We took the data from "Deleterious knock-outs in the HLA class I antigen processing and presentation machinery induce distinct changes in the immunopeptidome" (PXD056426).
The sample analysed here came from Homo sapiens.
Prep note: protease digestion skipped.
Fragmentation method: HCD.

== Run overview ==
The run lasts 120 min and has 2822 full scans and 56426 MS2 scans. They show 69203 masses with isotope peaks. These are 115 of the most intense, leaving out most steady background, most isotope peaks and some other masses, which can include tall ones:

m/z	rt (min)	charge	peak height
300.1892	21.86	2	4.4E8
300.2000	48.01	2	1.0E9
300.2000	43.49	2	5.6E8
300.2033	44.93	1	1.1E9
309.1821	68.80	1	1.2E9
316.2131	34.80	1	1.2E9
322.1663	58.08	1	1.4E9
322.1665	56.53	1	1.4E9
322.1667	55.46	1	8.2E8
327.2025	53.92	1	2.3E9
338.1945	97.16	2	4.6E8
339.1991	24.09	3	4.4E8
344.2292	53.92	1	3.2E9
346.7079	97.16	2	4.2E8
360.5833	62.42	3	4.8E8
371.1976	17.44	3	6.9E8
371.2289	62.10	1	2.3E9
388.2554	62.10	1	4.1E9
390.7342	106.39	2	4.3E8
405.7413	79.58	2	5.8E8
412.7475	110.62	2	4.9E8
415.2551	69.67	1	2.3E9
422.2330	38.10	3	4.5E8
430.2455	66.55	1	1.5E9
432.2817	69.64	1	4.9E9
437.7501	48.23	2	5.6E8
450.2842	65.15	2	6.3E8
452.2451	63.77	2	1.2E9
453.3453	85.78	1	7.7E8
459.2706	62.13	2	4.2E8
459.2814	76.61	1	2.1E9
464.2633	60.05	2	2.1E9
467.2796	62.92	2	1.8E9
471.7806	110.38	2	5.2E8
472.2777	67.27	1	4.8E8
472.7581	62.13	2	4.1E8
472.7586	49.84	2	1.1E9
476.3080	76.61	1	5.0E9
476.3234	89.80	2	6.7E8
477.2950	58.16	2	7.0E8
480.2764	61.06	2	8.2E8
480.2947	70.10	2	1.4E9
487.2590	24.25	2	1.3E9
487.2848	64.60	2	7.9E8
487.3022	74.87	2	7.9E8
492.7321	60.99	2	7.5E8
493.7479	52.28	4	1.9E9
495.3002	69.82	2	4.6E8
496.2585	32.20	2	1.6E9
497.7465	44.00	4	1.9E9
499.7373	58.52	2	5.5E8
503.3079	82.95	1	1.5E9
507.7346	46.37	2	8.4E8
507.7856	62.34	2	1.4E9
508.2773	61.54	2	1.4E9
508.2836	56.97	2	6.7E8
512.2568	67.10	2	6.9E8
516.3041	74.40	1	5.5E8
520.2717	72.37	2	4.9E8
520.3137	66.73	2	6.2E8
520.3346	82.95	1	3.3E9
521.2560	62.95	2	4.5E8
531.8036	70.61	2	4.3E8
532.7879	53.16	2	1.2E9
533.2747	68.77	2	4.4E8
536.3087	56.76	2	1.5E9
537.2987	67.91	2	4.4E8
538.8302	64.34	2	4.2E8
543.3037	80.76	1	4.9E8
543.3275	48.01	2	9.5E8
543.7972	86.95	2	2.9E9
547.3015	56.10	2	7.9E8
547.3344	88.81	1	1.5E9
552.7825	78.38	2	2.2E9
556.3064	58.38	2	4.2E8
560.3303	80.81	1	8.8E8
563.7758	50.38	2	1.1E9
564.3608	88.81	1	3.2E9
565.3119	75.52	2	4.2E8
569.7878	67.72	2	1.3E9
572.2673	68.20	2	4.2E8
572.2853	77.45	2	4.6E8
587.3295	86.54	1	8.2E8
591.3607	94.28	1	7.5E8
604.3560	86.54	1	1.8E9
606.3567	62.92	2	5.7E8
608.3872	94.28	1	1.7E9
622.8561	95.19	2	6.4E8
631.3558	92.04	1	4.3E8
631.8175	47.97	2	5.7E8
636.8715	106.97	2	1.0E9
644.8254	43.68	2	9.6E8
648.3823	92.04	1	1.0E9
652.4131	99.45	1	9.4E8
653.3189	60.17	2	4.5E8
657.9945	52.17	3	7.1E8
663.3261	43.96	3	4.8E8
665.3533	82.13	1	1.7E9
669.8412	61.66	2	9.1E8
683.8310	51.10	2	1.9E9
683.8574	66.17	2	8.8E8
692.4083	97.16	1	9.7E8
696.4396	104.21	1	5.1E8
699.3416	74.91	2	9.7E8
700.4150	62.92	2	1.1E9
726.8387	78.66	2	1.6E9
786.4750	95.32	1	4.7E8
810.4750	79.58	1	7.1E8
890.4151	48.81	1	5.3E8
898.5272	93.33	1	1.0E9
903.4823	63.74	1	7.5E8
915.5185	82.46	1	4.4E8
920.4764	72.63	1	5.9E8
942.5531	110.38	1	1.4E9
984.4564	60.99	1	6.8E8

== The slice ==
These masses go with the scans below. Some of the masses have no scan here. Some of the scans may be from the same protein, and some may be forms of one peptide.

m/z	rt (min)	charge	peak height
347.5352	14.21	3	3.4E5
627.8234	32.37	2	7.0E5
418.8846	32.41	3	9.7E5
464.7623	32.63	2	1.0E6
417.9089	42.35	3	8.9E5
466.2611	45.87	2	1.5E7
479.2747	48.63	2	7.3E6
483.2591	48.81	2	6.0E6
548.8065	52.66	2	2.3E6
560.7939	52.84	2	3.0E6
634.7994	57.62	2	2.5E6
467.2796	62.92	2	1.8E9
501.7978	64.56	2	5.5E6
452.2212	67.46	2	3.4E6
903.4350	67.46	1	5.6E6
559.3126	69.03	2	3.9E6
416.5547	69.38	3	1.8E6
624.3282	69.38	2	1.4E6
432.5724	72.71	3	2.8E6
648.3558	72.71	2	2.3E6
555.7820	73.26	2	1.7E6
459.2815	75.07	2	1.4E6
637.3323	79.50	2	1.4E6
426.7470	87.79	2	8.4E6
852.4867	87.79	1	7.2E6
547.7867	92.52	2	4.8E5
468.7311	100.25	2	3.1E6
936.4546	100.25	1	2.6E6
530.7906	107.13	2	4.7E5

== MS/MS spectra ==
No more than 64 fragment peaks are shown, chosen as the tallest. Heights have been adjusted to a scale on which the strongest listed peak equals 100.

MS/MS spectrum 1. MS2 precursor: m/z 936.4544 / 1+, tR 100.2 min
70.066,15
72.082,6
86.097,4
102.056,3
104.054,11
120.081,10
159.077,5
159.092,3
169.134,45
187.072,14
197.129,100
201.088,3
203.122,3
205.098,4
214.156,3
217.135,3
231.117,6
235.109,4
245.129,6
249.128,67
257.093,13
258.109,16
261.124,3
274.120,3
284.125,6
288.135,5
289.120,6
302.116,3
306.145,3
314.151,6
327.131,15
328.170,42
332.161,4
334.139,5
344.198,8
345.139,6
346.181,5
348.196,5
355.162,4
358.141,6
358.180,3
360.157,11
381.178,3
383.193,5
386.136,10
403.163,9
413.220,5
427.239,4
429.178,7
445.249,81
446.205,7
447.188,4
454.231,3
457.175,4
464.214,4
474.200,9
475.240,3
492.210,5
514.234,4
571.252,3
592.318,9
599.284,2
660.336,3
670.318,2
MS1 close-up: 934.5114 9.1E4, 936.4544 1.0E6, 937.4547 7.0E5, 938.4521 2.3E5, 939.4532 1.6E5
What each peak is:
ion	m/z
y2 +MV	249.128
y3 +V	348.196
y4 +P	445.249
y5 +F	592.318
b2 +GE	187.072
b3 +A	258.109
b4 +S	345.139
b5 +F	492.210
y2-H2O	231.117
y4-H2O	427.239
b4-H2O	327.131
b5-H2O	474.200
b6-H2O	571.252
b7-H2O	670.318
a2	159.077
a5	464.214
internal-PV-CO	169.134
internal-PV	197.129
internal-EA	201.088
internal-FP-CO	217.135
internal-SF	235.109
internal-FP	245.129
internal-ASF-H2O	288.135
internal-ASF	306.145
internal-SFP-H2O	314.151
internal-PVM	328.170
internal-SFP	332.161
internal-FPV	344.198
internal-FPVM	475.240
immonium P	70.066
immonium V	72.082
immonium E	102.056
immonium M	104.054
immonium F	120.081
Best candidate: GEASFPVMV
Confidence: firm, 99%

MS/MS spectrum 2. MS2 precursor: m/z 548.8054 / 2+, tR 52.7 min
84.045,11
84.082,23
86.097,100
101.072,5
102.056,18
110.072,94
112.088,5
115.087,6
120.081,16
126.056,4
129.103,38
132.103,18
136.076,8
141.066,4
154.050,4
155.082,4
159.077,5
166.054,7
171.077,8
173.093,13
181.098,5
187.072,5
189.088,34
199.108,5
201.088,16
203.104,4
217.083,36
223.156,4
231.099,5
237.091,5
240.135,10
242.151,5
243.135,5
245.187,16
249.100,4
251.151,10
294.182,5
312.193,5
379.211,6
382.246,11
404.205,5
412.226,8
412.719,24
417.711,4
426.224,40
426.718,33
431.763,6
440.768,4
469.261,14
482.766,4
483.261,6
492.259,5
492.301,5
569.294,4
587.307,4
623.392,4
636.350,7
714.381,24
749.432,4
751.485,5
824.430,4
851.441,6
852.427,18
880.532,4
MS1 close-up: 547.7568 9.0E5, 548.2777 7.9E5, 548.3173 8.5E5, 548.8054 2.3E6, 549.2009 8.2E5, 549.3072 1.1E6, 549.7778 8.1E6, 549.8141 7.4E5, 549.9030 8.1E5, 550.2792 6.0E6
What each peak is:
ion	m/z
y1 +L	132.103
y2 +L	245.187
y3 +H	382.246
y5 +LQ	623.392
y6 +K	751.485
y7 +E	880.532
y7^2+	440.768
b2 +SE	217.083
b5 +EKL	587.307
b7 +QH	852.427
b7^2+	426.718
b8^2+ +L	483.261
y7-H2O^2+	431.763
b5-H2O	569.294
b7-H2O^2+	417.711
a2	189.088
a7	824.430
internal-HL-CO	223.156
internal-LQ	242.151
internal-HL	251.151
internal-LQH	379.211
immonium E-H2O	84.045
immonium K-NH3	84.082
immonium L/I	86.097
immonium Q	101.072
immonium E	102.056
immonium H	110.072
Best candidate: SEEKLQHLL
Confidence: firm, 99%

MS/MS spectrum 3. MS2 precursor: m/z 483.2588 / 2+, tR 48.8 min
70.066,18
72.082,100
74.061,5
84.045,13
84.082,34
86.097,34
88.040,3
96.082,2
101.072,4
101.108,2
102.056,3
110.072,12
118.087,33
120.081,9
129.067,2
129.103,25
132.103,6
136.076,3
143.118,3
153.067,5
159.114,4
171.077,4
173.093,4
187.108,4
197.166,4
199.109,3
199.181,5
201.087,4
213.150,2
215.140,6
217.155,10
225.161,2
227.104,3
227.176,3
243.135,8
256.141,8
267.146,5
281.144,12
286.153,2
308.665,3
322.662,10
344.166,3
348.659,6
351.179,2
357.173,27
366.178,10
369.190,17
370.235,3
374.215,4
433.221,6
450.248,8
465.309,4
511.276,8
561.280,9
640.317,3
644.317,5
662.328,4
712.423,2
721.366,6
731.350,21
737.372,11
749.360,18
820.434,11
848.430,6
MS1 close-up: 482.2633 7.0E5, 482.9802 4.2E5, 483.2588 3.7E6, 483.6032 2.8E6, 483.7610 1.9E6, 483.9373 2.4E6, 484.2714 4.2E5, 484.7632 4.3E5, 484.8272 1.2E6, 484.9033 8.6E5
What each peak is:
ion	m/z
y1 +V	118.087
y2 +V	217.155
b2 +RE	286.153
b3 +F	433.221
b4 +Q	561.280
b4^2+	281.144
b5 +T	662.328
b6 +S	749.360
b7 +V	848.430
b5-H2O	644.317
b5-H2O^2+	322.662
b6-H2O	731.350
b6-H2O^2+	366.178
a6	721.366
a7	820.434
internal-SV-CO	159.114
internal-SV	187.108
immonium V	72.082
immonium T	74.061
immonium E-H2O	84.045
immonium Q	101.072
immonium E	102.056
immonium F	120.081
Best candidate: REFQTSVV
Confidence: firm, 99%

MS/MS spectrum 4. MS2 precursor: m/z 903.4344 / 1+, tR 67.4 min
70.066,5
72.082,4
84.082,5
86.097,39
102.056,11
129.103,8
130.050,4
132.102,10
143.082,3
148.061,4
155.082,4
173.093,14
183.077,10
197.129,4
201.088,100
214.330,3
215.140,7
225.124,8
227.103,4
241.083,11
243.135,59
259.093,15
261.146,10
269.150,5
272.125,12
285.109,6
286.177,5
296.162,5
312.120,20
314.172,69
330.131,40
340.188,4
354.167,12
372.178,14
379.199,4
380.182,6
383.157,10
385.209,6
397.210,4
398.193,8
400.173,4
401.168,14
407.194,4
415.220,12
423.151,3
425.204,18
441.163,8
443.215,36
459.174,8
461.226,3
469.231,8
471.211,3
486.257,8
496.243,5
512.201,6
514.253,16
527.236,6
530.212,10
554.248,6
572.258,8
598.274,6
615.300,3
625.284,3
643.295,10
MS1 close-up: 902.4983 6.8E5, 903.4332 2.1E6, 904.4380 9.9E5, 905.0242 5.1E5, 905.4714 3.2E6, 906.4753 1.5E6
What each peak is:
ion	m/z
y1 +L	132.102
y2 +E	261.146
y4 +AE	461.226
b2 +AE	201.088
b3 +L	314.172
b4 +E	443.215
b5 +A	514.253
b6 +E	643.295
y2-H2O	243.135
y3-H2O	372.178
y5-H2O	572.258
b4-H2O	425.204
b5-H2O	496.243
b6-H2O	625.284
a2	173.093
a3	286.177
a4	415.220
a5	486.257
a6	615.300
internal-EE-H2O	241.083
internal-EE	259.093
internal-EAE-H2O	312.120
internal-EAE	330.131
internal-EAEE	459.174
immonium L/I	86.097
immonium E	102.056
Best candidate: AELEAEEL
Confidence: good, 95%

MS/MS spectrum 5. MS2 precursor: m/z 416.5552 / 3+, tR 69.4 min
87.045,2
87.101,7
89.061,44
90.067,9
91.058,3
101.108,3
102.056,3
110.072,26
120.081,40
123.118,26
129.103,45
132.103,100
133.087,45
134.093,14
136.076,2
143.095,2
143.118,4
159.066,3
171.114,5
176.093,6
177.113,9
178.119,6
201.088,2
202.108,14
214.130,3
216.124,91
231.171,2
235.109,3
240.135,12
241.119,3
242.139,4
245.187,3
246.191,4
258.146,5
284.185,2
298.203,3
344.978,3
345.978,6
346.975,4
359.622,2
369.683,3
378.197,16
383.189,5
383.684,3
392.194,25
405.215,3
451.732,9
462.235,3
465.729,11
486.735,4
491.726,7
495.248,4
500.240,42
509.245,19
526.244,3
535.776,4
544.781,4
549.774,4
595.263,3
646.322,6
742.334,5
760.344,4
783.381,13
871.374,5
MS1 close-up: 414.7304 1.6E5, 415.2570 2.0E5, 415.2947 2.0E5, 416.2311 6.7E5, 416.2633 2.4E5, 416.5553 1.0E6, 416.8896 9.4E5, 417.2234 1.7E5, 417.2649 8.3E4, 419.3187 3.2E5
What each peak is:
ion	m/z
y1 +L	132.103
y2 +V	231.171
b2 +KE	258.146
b3 +F	405.215
b4 +G	462.235
b6 +PS	646.322
b7 +H	783.381
b7^2+	392.194
b8^2+ +F	465.729
b9^2+ +S	509.245
b2-H2O	240.135
b2-NH3	241.119
b7-H2O^2+	383.189
b7-NH3^2+	383.684
b9-H2O^2+	500.240
b10-H2O^2+	549.774
a1	101.108
internal-FS	235.109
immonium E	102.056
immonium H	110.072
immonium F	120.081
Best candidate: KEFGPSHFSVL
Confidence: firm, 99%

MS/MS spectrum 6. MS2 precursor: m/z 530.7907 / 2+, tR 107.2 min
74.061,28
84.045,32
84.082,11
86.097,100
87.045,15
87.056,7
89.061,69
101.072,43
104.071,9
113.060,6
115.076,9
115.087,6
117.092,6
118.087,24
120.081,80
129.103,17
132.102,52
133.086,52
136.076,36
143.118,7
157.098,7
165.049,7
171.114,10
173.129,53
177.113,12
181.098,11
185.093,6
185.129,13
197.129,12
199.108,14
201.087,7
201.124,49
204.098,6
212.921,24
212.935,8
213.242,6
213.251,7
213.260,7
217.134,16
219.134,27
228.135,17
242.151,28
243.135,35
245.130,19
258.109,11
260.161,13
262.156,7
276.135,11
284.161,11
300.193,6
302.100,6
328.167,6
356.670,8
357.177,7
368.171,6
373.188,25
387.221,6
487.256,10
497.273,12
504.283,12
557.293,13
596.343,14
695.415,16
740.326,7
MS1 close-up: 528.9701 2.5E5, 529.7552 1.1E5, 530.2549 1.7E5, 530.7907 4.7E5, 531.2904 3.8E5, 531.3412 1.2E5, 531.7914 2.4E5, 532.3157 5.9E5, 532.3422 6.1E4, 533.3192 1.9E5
What each peak is:
ion	m/z
y1 +L	132.102
y2 +Q	260.161
y4 +PF	504.283
b2 +SL	201.124
b3 +V	300.193
b5 +QE	557.293
y2-H2O	242.151
y2-NH3	243.135
y4-NH3	487.256
a2	173.129
internal-VQE	357.177
internal-PFQ	373.188
immonium E-H2O	84.045
immonium L/I	86.097
immonium Q	101.072
immonium F	120.081
Best candidate: SLVQEPFQL
Confidence: firm, 98%

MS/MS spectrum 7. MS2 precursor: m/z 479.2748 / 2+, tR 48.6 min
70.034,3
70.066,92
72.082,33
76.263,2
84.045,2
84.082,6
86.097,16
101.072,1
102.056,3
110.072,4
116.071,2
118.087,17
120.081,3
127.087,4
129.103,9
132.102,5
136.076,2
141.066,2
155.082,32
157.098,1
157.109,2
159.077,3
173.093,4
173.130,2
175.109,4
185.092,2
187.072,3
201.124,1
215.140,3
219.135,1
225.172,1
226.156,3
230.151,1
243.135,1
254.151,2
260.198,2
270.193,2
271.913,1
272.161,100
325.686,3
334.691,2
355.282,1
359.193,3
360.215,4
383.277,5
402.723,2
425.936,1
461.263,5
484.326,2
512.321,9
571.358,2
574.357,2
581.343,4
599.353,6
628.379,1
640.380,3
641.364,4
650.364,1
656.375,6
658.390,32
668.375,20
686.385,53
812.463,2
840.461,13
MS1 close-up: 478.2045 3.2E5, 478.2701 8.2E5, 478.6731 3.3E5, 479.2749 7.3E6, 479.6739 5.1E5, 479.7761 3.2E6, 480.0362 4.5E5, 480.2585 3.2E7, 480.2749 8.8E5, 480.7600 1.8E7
What each peak is:
ion	m/z
y1 +V	118.087
y2 +G	175.109
y3 +P	272.161
y4 +S	359.193
b2 +RI	270.193
b3 +L	383.277
b4 +E	512.321
b5 +S	599.353
b6 +S	686.385
b8 +PG	840.461
y2-H2O	157.098
y3-H2O	254.151
b5-H2O	581.343
b6-H2O	668.375
b6-H2O^2+	334.691
a3	355.282
a4	484.326
a5	571.358
a6	658.390
a8	812.463
internal-PG-CO	127.087
internal-PG	155.082
internal-SP	185.092
internal-LE-CO	215.140
internal-LE	243.135
immonium P	70.066
immonium V	72.082
immonium E-H2O	84.045
immonium L/I	86.097
immonium E	102.056
Best candidate: RILESSPGV
Confidence: firm, 99%

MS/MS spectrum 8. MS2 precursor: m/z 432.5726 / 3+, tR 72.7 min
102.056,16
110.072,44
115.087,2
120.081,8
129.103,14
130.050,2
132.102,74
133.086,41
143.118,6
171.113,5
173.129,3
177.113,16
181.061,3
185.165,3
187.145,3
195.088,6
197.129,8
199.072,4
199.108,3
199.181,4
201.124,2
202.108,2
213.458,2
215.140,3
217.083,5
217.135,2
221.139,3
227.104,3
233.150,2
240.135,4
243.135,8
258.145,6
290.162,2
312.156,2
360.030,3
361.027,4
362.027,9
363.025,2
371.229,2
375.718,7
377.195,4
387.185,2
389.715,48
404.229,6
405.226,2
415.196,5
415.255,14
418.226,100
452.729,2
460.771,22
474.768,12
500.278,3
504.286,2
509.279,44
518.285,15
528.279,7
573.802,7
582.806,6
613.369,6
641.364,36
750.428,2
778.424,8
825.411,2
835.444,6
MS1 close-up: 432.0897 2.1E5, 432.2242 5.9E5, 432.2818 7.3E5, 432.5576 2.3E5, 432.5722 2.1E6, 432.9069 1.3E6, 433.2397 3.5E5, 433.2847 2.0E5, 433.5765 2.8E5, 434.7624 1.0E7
What each peak is:
ion	m/z
y1 +L	132.102
y5	518.285
b3 +REE	415.196
b4 +L	528.279
b5 +L	641.364
b6 +H	778.424
b6^2+	389.715
b7 +G	835.444
b7^2+	418.226
b8^2+ +I	474.768
b10^2+ +SE	582.806
y2-H2O	243.135
y5-H2O	500.278
b9-H2O^2+	509.279
b10-H2O^2+	573.802
a5	613.369
a6	750.428
internal-GI-CO	143.118
internal-GI	171.113
internal-IS-CO	173.129
internal-HG	195.088
internal-SE-H2O	199.072
internal-IS	201.124
internal-SE	217.083
internal-GIS-H2O	240.135
internal-GIS	258.145
internal-GISE	387.185
immonium E	102.056
immonium H	110.072
Best candidate: REELLHGISEL
Confidence: firm, 99%

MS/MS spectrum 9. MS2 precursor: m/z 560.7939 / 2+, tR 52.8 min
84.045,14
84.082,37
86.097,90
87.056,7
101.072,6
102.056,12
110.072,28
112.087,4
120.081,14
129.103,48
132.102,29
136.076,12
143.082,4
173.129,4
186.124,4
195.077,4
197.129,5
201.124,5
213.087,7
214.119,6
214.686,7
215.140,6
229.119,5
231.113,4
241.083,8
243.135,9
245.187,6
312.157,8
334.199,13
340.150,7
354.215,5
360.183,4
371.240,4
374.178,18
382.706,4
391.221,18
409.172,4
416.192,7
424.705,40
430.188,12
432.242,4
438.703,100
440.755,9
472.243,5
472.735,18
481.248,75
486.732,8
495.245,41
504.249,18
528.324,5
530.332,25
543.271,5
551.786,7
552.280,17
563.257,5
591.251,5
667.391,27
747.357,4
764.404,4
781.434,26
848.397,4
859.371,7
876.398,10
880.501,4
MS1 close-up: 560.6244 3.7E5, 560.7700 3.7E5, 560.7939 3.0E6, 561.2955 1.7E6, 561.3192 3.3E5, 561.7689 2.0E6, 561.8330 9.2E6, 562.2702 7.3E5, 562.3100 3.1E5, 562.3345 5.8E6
What each peak is:
ion	m/z
y1 +L	132.102
y2 +I	245.187
y4 +RE	530.332
y5 +H	667.391
y5^2+	334.199
y6 +N	781.434
y6^2+	391.221
y7 +V	880.501
y7^2+	440.755
b2 +(-17.03)-QE	241.083
b3 +V	340.150
b5 +NH	591.251
b6 +R	747.357
b6^2+	374.178
b7 +E	876.398
b7^2+	438.703
b8^2+ +I	495.245
y6-NH3	764.404
y6-NH3^2+	382.706
y7-NH3^2+	432.242
b7-NH3	859.371
b7-NH3^2+	430.188
b8-NH3^2+	486.732
a1	84.045
a2	213.087
a3	312.157
a5	563.257
precursor-H2O^2+	551.786
precursor-NH3^2+	552.280
internal-VN-CO	186.124
internal-EV-CO	201.124
internal-VN	214.119
internal-EI-CO	215.140
internal-EV	229.119
internal-EI	243.135
immonium L/I	86.097
immonium N	87.056
immonium Q	101.072
immonium E	102.056
immonium H	110.072
immonium R-NH3	112.087
Best candidate: (-17.03)-QEVNHREIL
Confidence: firm, 99%

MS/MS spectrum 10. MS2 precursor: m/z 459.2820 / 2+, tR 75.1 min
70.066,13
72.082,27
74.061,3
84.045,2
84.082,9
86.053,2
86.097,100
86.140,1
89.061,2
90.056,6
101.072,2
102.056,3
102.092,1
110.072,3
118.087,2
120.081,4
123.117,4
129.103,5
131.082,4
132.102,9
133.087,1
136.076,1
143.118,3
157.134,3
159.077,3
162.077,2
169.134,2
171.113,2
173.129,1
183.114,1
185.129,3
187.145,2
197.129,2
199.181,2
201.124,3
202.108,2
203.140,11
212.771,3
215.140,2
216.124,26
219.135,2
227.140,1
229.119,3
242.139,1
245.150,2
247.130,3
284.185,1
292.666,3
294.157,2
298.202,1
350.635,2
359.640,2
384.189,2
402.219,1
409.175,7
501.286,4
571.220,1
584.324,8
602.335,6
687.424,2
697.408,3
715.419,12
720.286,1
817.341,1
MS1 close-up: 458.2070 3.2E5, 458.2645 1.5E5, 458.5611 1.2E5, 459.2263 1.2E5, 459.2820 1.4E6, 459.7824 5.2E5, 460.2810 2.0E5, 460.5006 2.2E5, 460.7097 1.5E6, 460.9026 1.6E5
What each peak is:
ion	m/z
y1 +A	90.056
y2 +L	203.140
b4	402.219
b5 +V	501.286
b6 +T	602.335
b7 +L	715.419
y2-H2O	185.129
b5-H2O^2+	242.139
b6-H2O	584.324
b6-H2O^2+	292.666
b7-H2O	697.408
a7	687.424
internal-AV-CO	143.118
internal-AV	171.113
internal-VT-CO	173.129
internal-VT-H2O	183.114
internal-TL-CO	187.145
internal-TL-H2O	197.129
internal-VT	201.124
internal-TL	215.140
immonium V	72.082
immonium T	74.061
immonium K-NH3	84.082
immonium L/I	86.097
Best candidate: KMAAVTLLA
Confidence: firm, 99%

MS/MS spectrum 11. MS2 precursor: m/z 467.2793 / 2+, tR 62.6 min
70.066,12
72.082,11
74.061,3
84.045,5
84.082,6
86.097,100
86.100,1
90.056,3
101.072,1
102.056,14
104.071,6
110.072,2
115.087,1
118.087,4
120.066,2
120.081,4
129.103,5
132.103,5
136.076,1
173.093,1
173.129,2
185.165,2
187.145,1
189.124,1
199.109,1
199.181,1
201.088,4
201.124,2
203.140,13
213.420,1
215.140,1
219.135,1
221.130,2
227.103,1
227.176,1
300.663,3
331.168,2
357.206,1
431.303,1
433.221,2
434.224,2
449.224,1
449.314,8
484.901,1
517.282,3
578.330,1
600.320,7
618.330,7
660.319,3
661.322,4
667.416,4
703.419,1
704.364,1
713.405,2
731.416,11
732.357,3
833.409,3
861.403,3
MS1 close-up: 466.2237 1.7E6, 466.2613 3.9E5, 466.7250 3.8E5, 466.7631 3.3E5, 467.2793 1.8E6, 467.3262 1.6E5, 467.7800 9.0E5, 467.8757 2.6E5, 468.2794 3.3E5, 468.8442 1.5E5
Relative to scan 10, the neutral mass is about 15.99 Da heavier. The peaks in common include scan 10's y1 and y2. Moved by the same mass: scan 10's b5 to 517.282, b6 to 618.330, b7 to 731.416.
What each peak is:
ion	m/z
y1 +A	90.056
y2 +L	203.140
b5	517.282
b6 +T	618.330
b7 +L	731.416
b6-H2O	600.320
b6-H2O^2+	300.663
b7-CH4SO	667.416
b7-H2O	713.405
b7-H2O^2+	357.206
a7	703.419
internal-VT-CO	173.129
internal-TL-CO	187.145
internal-LL-CO	199.181
internal-VT	201.124
internal-TL	215.140
internal-LL	227.176
immonium V	72.082
immonium T	74.061
immonium K-NH3	84.082
immonium L/I	86.097
Best candidate: KM(+15.99)AAVTLLA
Confidence: firm, 98%

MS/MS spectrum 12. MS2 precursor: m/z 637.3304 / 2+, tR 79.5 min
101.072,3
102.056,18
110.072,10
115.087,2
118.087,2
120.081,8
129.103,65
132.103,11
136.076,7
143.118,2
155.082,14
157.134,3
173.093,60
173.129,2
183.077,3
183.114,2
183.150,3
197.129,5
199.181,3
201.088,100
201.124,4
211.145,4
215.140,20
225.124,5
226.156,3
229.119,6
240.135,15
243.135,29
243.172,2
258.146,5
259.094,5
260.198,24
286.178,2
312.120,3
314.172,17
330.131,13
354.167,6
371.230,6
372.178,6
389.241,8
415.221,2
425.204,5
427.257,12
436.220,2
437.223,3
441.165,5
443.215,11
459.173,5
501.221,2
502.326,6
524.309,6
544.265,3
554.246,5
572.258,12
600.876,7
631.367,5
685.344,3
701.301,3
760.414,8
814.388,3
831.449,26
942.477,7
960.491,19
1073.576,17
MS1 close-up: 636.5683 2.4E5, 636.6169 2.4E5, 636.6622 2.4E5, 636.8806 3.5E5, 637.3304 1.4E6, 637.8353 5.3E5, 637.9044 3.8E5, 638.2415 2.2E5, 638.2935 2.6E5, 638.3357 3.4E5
Compared with scan 4, the neutral mass is about 370.22 Da heavier. Recurring here: scan 4's b2, b3, b4 and y1. Shifted by that mass: scan 4's y2 to 631.367 (y5 here), y4 to 831.449 (y7 here).
What each peak is:
ion	m/z
y1 +L	132.103
y2 +K	260.198
y3 +E	389.241
y4 +L	502.326
y5 +E	631.367
y6 +E	760.414
y7 +A	831.449
y8 +E	960.491
y9 +L	1073.576
b2 +AE	201.088
b3 +L	314.172
b4 +E	443.215
y2-NH3	243.172
y3-H2O	371.230
y8-H2O	942.477
b2-H2O	183.077
b4-H2O	425.204
a2	173.093
a3	286.178
a4	415.221
internal-EL-CO	215.140
internal-EL-H2O	225.124
internal-EK-H2O	240.135
internal-EL	243.135
internal-EK	258.146
internal-EE	259.094
internal-EAE-H2O	312.120
internal-EAE	330.131
internal-ELE-H2O	354.167
internal-ELE	372.178
internal-EAEE	459.173
internal-EELE	501.221
immonium E	102.056
Best candidate: AELEAEELEKL
Confidence: firm, 99%

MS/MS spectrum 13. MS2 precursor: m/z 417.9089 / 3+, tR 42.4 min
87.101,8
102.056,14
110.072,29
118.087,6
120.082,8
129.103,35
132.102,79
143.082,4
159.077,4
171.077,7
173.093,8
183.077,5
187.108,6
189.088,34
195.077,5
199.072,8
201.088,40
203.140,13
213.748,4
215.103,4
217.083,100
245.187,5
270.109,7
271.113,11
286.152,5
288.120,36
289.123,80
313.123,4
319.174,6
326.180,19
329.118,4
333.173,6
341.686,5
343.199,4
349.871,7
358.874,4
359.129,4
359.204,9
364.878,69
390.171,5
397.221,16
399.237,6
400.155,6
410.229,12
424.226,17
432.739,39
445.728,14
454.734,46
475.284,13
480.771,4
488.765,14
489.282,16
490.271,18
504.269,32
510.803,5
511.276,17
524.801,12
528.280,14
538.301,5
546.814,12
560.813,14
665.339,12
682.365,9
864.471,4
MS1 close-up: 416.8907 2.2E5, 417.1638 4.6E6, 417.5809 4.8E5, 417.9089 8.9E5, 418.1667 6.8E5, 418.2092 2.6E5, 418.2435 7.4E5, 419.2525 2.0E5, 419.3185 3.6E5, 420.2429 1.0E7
What each peak is:
ion	m/z
y1 +L	132.102
y2 +L	245.187
b2 +RE	286.152
b3 +L	399.237
b4 +E	528.280
b5 +H	665.339
b5^2+	333.173
b6^2+ +K	397.221
b7^2+ +D	454.734
b8^2+ +V	504.269
b9^2+ +L	560.813
b7-H2O^2+	445.728
internal-KDV	343.199
immonium E	102.056
immonium H	110.072
Best candidate: RELEHKDVLL
Confidence: firm, 99%

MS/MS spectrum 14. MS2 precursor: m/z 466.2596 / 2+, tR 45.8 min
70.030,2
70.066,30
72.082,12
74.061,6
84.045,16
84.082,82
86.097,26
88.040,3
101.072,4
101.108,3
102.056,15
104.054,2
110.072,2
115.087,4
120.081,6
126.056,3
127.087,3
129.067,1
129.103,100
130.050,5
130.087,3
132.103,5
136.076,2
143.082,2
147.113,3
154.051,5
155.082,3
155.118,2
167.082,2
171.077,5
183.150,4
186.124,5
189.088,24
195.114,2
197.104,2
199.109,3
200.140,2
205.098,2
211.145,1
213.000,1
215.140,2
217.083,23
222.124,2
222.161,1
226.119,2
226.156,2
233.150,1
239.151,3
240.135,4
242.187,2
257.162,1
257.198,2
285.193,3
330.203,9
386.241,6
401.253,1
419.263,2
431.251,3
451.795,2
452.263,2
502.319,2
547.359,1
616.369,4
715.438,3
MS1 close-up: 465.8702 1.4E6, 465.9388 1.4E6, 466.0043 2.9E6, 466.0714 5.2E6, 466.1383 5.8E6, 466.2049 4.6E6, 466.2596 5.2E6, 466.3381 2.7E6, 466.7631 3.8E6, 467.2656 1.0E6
What each peak is:
ion	m/z
y1 +L	132.103
y2 +T	233.150
y3 +P	330.203
y4 +T	431.251
y6 +GK	616.369
y7 +V	715.438
b2 +SE	217.083
y2-H2O	215.140
a2	189.088
internal-VGK	285.193
internal-VGKT	386.241
immonium P	70.066
immonium V	72.082
immonium T	74.061
immonium E-H2O	84.045
immonium K-NH3	84.082
immonium L/I	86.097
immonium K	101.108
immonium E	102.056
Best candidate: SEVGKTPTL
Confidence: firm, 99%

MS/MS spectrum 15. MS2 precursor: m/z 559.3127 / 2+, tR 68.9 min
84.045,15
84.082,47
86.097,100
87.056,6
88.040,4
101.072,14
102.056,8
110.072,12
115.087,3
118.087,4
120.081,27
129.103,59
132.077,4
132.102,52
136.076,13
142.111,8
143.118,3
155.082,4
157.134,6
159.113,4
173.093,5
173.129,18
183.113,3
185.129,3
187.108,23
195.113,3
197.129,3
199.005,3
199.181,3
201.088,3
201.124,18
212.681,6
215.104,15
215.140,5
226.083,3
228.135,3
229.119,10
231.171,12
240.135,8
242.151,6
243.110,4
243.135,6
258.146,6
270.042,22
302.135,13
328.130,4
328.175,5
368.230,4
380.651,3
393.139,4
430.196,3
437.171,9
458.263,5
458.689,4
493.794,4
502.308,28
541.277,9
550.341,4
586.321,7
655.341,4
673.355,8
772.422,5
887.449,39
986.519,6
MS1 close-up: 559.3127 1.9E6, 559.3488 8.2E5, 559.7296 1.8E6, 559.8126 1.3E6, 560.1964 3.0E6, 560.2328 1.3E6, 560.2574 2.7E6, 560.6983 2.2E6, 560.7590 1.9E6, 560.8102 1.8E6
What each peak is:
ion	m/z
y1 +L	132.102
y2 +V	231.171
b2 +KE	258.146
b4 +SL	458.263
b5 +Q	586.321
b6 +S	673.355
b7 +V	772.422
b8 +D	887.449
b9 +V	986.519
b2-H2O	240.135
b6-H2O	655.341
b6-H2O^2+	328.175
internal-SVD	302.135
internal-QSVD	430.196
immonium E-H2O	84.045
immonium K-NH3	84.082
immonium L/I	86.097
immonium D	88.040
immonium Q	101.072
immonium E	102.056
Best candidate: KESLQSVDVL
Confidence: firm, 99%

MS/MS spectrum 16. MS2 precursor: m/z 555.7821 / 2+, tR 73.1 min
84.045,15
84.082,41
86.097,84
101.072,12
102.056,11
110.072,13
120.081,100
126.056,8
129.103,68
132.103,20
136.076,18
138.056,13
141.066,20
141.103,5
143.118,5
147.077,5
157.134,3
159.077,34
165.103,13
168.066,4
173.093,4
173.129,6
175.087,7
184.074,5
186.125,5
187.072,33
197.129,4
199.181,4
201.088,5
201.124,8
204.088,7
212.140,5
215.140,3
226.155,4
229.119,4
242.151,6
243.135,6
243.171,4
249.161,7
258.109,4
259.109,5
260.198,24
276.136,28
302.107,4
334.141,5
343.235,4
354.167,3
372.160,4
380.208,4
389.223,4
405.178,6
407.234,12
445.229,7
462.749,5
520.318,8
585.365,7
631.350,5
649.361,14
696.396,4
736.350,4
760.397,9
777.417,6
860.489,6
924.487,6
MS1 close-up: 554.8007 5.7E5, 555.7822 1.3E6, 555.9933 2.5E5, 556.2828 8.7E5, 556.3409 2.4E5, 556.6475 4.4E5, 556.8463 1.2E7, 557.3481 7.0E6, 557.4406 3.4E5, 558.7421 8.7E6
What each peak is:
ion	m/z
y1 +L	132.103
y2 +K	260.198
y3 +M(+15.99)	407.234
y4 +L	520.318
y5 +E	649.361
y6 +Q	777.417
y7 +F	924.487
y7^2+	462.749
b2 +GE	187.072
b3 +F	334.141
y2-NH3	243.171
y3-CH4SO	343.235
y3-H2O	389.223
y5-CH4SO	585.365
y5-H2O	631.350
y6-NH3	760.397
y6-H2O^2+	380.208
y7-CH4SO	860.489
a2	159.077
internal-EL-CO	215.140
internal-EL	243.135
internal-QE	258.109
internal-FQ	276.136
internal-EFQ	405.178
immonium E-H2O	84.045
immonium K-NH3	84.082
immonium L/I	86.097
immonium Q	101.072
immonium E	102.056
immonium F	120.081
Best candidate: GEFQELM(+15.99)KL
Confidence: firm, 99%

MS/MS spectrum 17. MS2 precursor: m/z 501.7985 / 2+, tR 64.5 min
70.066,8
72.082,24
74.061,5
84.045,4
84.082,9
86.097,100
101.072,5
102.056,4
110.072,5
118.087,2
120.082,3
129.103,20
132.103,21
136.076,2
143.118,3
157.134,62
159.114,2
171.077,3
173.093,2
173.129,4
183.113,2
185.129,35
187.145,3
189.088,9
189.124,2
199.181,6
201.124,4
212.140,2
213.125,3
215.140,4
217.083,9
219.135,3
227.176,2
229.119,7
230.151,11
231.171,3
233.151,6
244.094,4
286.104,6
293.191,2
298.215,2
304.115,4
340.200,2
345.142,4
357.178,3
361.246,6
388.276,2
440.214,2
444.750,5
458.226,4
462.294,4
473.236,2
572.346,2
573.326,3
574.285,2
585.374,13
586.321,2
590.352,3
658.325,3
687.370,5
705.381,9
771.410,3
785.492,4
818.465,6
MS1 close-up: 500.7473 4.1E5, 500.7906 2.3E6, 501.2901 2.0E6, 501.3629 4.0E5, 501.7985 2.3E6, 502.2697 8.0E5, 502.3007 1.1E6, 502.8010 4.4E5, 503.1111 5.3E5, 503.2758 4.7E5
What each peak is:
ion	m/z
y1 +L	132.103
y2 +T	233.151
y3 +K	361.246
y4 +T	462.294
y5 +Q	590.352
y6 +D	705.381
y7 +L	818.465
b2 +AL	185.129
b3 +L	298.215
y2-H2O	215.140
y5-H2O	572.346
y5-NH3	573.326
y6-H2O	687.370
a2	157.134
internal-LL-CO	199.181
internal-LD-CO	201.124
internal-TK-H2O	212.140
internal-LL	227.176
internal-LD	229.119
internal-TK	230.151
internal-DQ	244.094
internal-DQT	345.142
internal-LDQ	357.178
internal-LDQT	458.226
internal-DQTK	473.236
immonium T	74.061
immonium Q-NH3	84.045
immonium K-NH3	84.082
immonium L/I	86.097
immonium Q	101.072
Best candidate: ALLDQTKTL
Confidence: firm, 99%

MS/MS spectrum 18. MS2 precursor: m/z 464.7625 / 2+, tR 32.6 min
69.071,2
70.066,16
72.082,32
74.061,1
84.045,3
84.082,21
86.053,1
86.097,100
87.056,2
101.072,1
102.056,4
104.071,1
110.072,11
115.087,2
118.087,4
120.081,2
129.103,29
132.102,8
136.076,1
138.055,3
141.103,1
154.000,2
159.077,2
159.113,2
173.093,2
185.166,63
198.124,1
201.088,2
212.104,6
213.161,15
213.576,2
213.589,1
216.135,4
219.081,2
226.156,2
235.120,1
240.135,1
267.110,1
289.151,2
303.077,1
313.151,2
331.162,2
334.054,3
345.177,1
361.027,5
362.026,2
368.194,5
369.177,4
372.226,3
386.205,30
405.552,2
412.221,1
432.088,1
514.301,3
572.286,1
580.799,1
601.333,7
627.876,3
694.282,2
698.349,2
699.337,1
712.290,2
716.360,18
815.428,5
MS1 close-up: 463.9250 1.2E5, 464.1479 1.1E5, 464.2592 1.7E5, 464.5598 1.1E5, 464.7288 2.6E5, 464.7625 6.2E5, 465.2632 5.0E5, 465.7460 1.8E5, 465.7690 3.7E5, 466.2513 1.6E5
What each peak is:
ion	m/z
y1 +V	118.087
y3 +NG	289.151
y4 +P	386.205
y5 +K	514.301
y6 +S	601.333
y7 +D	716.360
y8 +V	815.428
b2 +IV	213.161
y4-H2O	368.194
y4-NH3	369.177
y7-H2O	698.349
y7-NH3	699.337
a2	185.166
internal-SK-H2O	198.124
internal-PN	212.104
internal-SK	216.135
internal-KP	226.156
internal-DSK-H2O	313.151
internal-DSK	331.162
immonium P	70.066
immonium V	72.082
immonium K-NH3	84.082
immonium L/I	86.097
immonium N	87.056
Best candidate: IVDSKPNGV
Confidence: firm, 99%

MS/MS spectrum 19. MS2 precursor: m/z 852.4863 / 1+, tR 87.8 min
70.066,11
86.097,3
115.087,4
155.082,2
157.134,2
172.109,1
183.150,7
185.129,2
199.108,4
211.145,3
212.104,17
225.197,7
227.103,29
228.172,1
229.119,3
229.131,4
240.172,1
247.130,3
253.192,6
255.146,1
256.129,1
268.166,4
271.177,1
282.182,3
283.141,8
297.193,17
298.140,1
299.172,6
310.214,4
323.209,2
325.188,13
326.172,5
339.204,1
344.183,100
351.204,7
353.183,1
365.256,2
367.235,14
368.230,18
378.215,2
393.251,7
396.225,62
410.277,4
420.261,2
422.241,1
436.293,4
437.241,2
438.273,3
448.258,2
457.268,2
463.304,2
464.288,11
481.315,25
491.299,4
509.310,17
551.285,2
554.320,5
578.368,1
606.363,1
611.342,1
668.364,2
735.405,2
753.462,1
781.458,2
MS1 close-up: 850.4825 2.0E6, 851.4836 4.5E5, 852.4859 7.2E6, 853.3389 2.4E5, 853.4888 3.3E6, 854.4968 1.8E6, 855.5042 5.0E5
What each peak is:
ion	m/z
y2 +DL	247.130
y3 +P	344.183
y4 +L	457.268
y6 +PG	611.342
y7 +G	668.364
b2 +IA	185.129
b4 +GP	339.204
b5 +G	396.225
b6 +L	509.310
b7 +P	606.363
y2-H2O	229.119
y3-H2O	326.172
b5-H2O	378.215
b6-H2O	491.299
a2	157.134
a5	368.230
a6	481.315
a7	578.368
internal-GP	155.082
internal-LP-CO	183.150
internal-LP	211.145
internal-GPG	212.104
internal-PGL	268.166
internal-AGPG	283.141
internal-GPGL	325.188
immonium P	70.066
immonium L/I	86.097
Best candidate: IAGPGLPDL
Confidence: good, 95%

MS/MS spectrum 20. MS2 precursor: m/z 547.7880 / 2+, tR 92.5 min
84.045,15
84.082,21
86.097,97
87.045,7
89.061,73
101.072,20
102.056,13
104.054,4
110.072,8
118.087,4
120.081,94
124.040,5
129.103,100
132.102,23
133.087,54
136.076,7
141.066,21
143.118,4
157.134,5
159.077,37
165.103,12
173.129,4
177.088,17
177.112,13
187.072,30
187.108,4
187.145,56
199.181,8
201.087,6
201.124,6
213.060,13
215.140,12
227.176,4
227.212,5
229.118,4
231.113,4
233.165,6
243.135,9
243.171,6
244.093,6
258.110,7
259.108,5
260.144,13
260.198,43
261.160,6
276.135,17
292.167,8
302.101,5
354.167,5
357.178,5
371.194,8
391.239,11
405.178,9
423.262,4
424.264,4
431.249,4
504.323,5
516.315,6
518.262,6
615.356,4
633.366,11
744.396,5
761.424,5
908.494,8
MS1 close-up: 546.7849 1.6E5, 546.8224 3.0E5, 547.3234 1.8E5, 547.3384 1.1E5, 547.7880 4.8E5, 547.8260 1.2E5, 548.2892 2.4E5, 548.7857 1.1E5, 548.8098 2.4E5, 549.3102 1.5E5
Relative to scan 16, this peptide measures about 15.99 Da lighter. Recurring here: that scan's b2, y1 and y2. Shifted by that mass: scan 16's y3 to 391.239, y4 to 504.323, y5 to 633.366, y6 to 761.424, y7 to 908.494.
What each peak is:
ion	m/z
y1 +L	132.102
y2 +K	260.198
y3 +M	391.239
y4 +L	504.323
y5 +E	633.366
y6 +Q	761.424
y7 +F	908.494
b2 +GE	187.072
y2-NH3	243.171
y5-H2O	615.356
y6-NH3	744.396
a2	159.077
internal-QEL	371.194
internal-EFQ	405.178
internal-FQEL	518.262
immonium E-H2O	84.045
immonium K-NH3	84.082
immonium L/I	86.097
immonium Q	101.072
immonium E	102.056
immonium M	104.054
immonium F	120.081
Best candidate: GEFQELMKL
Confidence: good, 90%

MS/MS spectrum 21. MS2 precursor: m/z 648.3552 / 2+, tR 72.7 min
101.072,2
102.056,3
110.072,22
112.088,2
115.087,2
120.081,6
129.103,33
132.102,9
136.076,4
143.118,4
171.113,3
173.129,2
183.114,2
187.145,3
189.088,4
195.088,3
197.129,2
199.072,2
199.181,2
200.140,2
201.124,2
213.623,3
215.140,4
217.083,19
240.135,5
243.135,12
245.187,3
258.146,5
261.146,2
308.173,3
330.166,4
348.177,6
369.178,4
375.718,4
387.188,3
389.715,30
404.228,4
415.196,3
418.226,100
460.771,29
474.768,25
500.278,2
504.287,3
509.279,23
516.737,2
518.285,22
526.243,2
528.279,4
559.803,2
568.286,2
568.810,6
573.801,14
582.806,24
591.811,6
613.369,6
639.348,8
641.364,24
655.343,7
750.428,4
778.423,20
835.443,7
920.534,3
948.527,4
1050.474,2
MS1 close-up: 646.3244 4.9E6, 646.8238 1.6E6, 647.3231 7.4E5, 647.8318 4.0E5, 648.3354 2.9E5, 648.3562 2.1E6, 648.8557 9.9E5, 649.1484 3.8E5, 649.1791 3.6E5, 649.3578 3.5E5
The same neutral mass as scan 8, in a different charge state and at about the same time. Recurring here: scan 8's b6, b6^2+, b7, b7^2+, b8^2+, b10^2+, y1 and y5.
What each peak is:
ion	m/z
y1 +L	132.102
y2 +E	261.146
y3 +S	348.177
y5 +GI	518.285
y6 +H	655.343
b3 +REE	415.196
b4 +L	528.279
b5 +L	641.364
b6 +H	778.423
b6^2+	389.715
b7 +G	835.443
b7^2+	418.226
b8 +I	948.527
b8^2+	474.768
b10^2+ +SE	582.806
y2-H2O	243.135
y3-H2O	330.166
y5-H2O	500.278
b9-H2O^2+	509.279
b10-H2O^2+	573.801
a5	613.369
a6	750.428
a8	920.534
precursor-H2O^2+	639.348
internal-GI-CO	143.118
internal-GI	171.113
internal-IS-CO	173.129
internal-IS-H2O	183.114
internal-SE-CO	189.088
internal-HG	195.088
internal-SE-H2O	199.072
internal-IS	201.124
internal-SE	217.083
internal-GIS-H2O	240.135
internal-GIS	258.146
internal-LHG	308.173
internal-GISE	387.188
immonium E	102.056
immonium H	110.072
immonium R-NH3	112.088
Best candidate: REELLHGISEL
Confidence: firm, 99%

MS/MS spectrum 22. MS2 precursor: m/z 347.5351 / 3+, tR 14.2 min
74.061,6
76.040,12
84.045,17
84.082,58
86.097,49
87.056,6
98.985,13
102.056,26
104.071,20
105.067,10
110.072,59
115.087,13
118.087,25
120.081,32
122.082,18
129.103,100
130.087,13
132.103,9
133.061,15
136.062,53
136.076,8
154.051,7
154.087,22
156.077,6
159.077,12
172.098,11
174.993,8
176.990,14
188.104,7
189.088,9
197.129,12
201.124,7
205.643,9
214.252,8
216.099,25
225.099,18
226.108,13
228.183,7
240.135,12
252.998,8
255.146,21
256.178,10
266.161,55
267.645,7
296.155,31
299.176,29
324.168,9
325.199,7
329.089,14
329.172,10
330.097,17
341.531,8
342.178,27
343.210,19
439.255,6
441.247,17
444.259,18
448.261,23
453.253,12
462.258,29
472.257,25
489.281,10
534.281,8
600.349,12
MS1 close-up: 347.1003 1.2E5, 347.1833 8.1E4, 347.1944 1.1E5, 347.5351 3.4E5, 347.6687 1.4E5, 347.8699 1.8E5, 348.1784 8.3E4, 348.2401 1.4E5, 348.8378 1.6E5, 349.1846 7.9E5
What each peak is:
ion	m/z
y1 +V	118.087
y2 +H	255.146
y3 +S	342.178
y4 +V	441.247
b2 +RV	256.178
b3 +S	343.210
b4 +E	472.257
b5 +K	600.349
b8^2+ +VSH	462.258
y3-H2O	324.168
b3-H2O	325.199
b8-H2O^2+	453.253
a2	228.183
a4	444.259
precursor-H2O^3+	341.531
immonium E-H2O	84.045
immonium K-NH3	84.082
immonium E	102.056
immonium H	110.072
Best candidate: RVSEKVSHV
Confidence: firm, 99%

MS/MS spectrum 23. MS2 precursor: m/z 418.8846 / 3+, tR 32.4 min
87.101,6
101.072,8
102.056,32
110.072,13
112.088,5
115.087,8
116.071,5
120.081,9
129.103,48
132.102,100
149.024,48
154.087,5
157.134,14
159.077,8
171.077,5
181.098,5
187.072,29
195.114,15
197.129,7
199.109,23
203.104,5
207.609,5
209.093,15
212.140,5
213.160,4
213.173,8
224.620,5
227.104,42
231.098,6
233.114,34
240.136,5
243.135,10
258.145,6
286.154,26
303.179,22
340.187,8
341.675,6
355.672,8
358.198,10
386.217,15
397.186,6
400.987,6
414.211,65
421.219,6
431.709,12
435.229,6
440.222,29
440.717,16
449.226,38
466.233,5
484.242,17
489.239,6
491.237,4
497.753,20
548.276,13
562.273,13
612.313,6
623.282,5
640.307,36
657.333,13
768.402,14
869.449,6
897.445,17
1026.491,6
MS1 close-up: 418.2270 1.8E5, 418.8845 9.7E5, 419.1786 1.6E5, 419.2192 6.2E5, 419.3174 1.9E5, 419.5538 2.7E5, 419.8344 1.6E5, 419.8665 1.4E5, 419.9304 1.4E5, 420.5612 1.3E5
What each peak is:
ion	m/z
y1 +L	132.102
y3 +PE	358.198
y7^2+	421.219
b2 +RE	286.154
b3 +Q	414.211
b3^2+	207.609
b5 +PE	640.307
b6 +K	768.402
b7 +E	897.445
b7^2+	449.226
b8^2+ +P	497.753
b9^2+ +E	562.273
y2-H2O	243.135
y3-H2O	340.187
b3-NH3	397.186
b5-NH3	623.282
b7-H2O^2+	440.222
b7-NH3^2+	440.717
b8-NH3^2+	489.239
a3	386.217
a5	612.313
a7	869.449
internal-PE-CO	199.109
internal-PE-H2O	209.093
internal-PE	227.104
internal-EK-H2O	240.136
internal-EK	258.145
internal-PEKE	484.242
immonium Q	101.072
immonium E	102.056
immonium R-NH3	112.088
Best candidate: REQPEKEPEL
Confidence: firm, 99%

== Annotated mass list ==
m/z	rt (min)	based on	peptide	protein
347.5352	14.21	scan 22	RVSEKVSHV	TLN1
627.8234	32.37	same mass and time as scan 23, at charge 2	REQPEKEPEL	EIF3A
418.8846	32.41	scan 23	REQPEKEPEL	EIF3A
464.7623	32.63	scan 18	IVDSKPNGV	HMGXB3
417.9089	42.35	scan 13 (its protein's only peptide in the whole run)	RELEHKDVLL	DIXDC1 (rests on one peptide)
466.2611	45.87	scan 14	SEVGKTPTL	CSRNP2
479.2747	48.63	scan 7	RILESSPGV	TPGS2
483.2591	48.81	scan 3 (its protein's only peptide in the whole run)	REFQTSVV	ATP5MC1 (rests on one peptide)
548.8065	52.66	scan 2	SEEKLQHLL	HMGXB3
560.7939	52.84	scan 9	(-17.03)-QEVNHREIL	CSRNP2
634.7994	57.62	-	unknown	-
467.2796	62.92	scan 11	KM(+15.99)AAVTLLA	COX15
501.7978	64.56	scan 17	ALLDQTKTL	TLN1
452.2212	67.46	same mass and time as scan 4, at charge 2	AELEAEEL	TPX2
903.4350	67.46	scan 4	AELEAEEL	TPX2
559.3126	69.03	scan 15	KESLQSVDVL	GNPAT
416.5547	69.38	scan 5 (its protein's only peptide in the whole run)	KEFGPSHFSVL	GPX8 (rests on one peptide)
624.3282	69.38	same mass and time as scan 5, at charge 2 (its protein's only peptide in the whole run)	KEFGPSHFSVL	GPX8 (rests on one peptide)
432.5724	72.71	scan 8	REELLHGISEL	TCAF1
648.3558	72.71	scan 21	REELLHGISEL	TCAF1
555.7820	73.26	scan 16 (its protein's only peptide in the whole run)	GEFQELM(+15.99)KL	MED4 (rests on one peptide)
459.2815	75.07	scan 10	KMAAVTLLA	COX15
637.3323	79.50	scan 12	AELEAEELEKL	TPX2
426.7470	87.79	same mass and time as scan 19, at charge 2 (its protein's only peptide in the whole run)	IAGPGLPDL	TOMT (rests on one peptide)
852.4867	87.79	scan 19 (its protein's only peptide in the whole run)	IAGPGLPDL	TOMT (rests on one peptide)
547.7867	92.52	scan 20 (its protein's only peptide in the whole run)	GEFQELMKL	MED4 (rests on one peptide)
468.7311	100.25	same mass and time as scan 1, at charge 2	GEASFPVMV	TCAF1
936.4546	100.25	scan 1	GEASFPVMV	TCAF1
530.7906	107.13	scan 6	SLVQEPFQL	TPX2

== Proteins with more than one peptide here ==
- Scans 1, 8 and 21: 2 peptides of TRPM8 channel-associated factor 1 (TCAF1, Q9Y4C2). These scans cover residues 33-41 and 216-226 of its 921 residues.
- Scans 2 and 18: 2 peptides of HMG domain-containing protein 3 (HMGXB3, Q12766). These scans cover residues 1007-1015 and 1207-1215 of its 1292 residues.
- Scans 4, 6 and 12: 3 peptides of Targeting protein for Xklp2 (TPX2, Q9ULW0). These scans cover residues 387-397 and 654-662 of its 747 residues.
- Scans 9 and 14: 2 peptides of Cysteine/serine-rich nuclear protein 2 (CSRNP2, Q9H175). These scans cover residues 114-122 and 473-481 of its 543 residues.
- Scans 17 and 22: 2 peptides of Talin-1 (TLN1, Q9Y490). These scans cover residues 1760-1768 and 1956-1964 of its 2541 residues.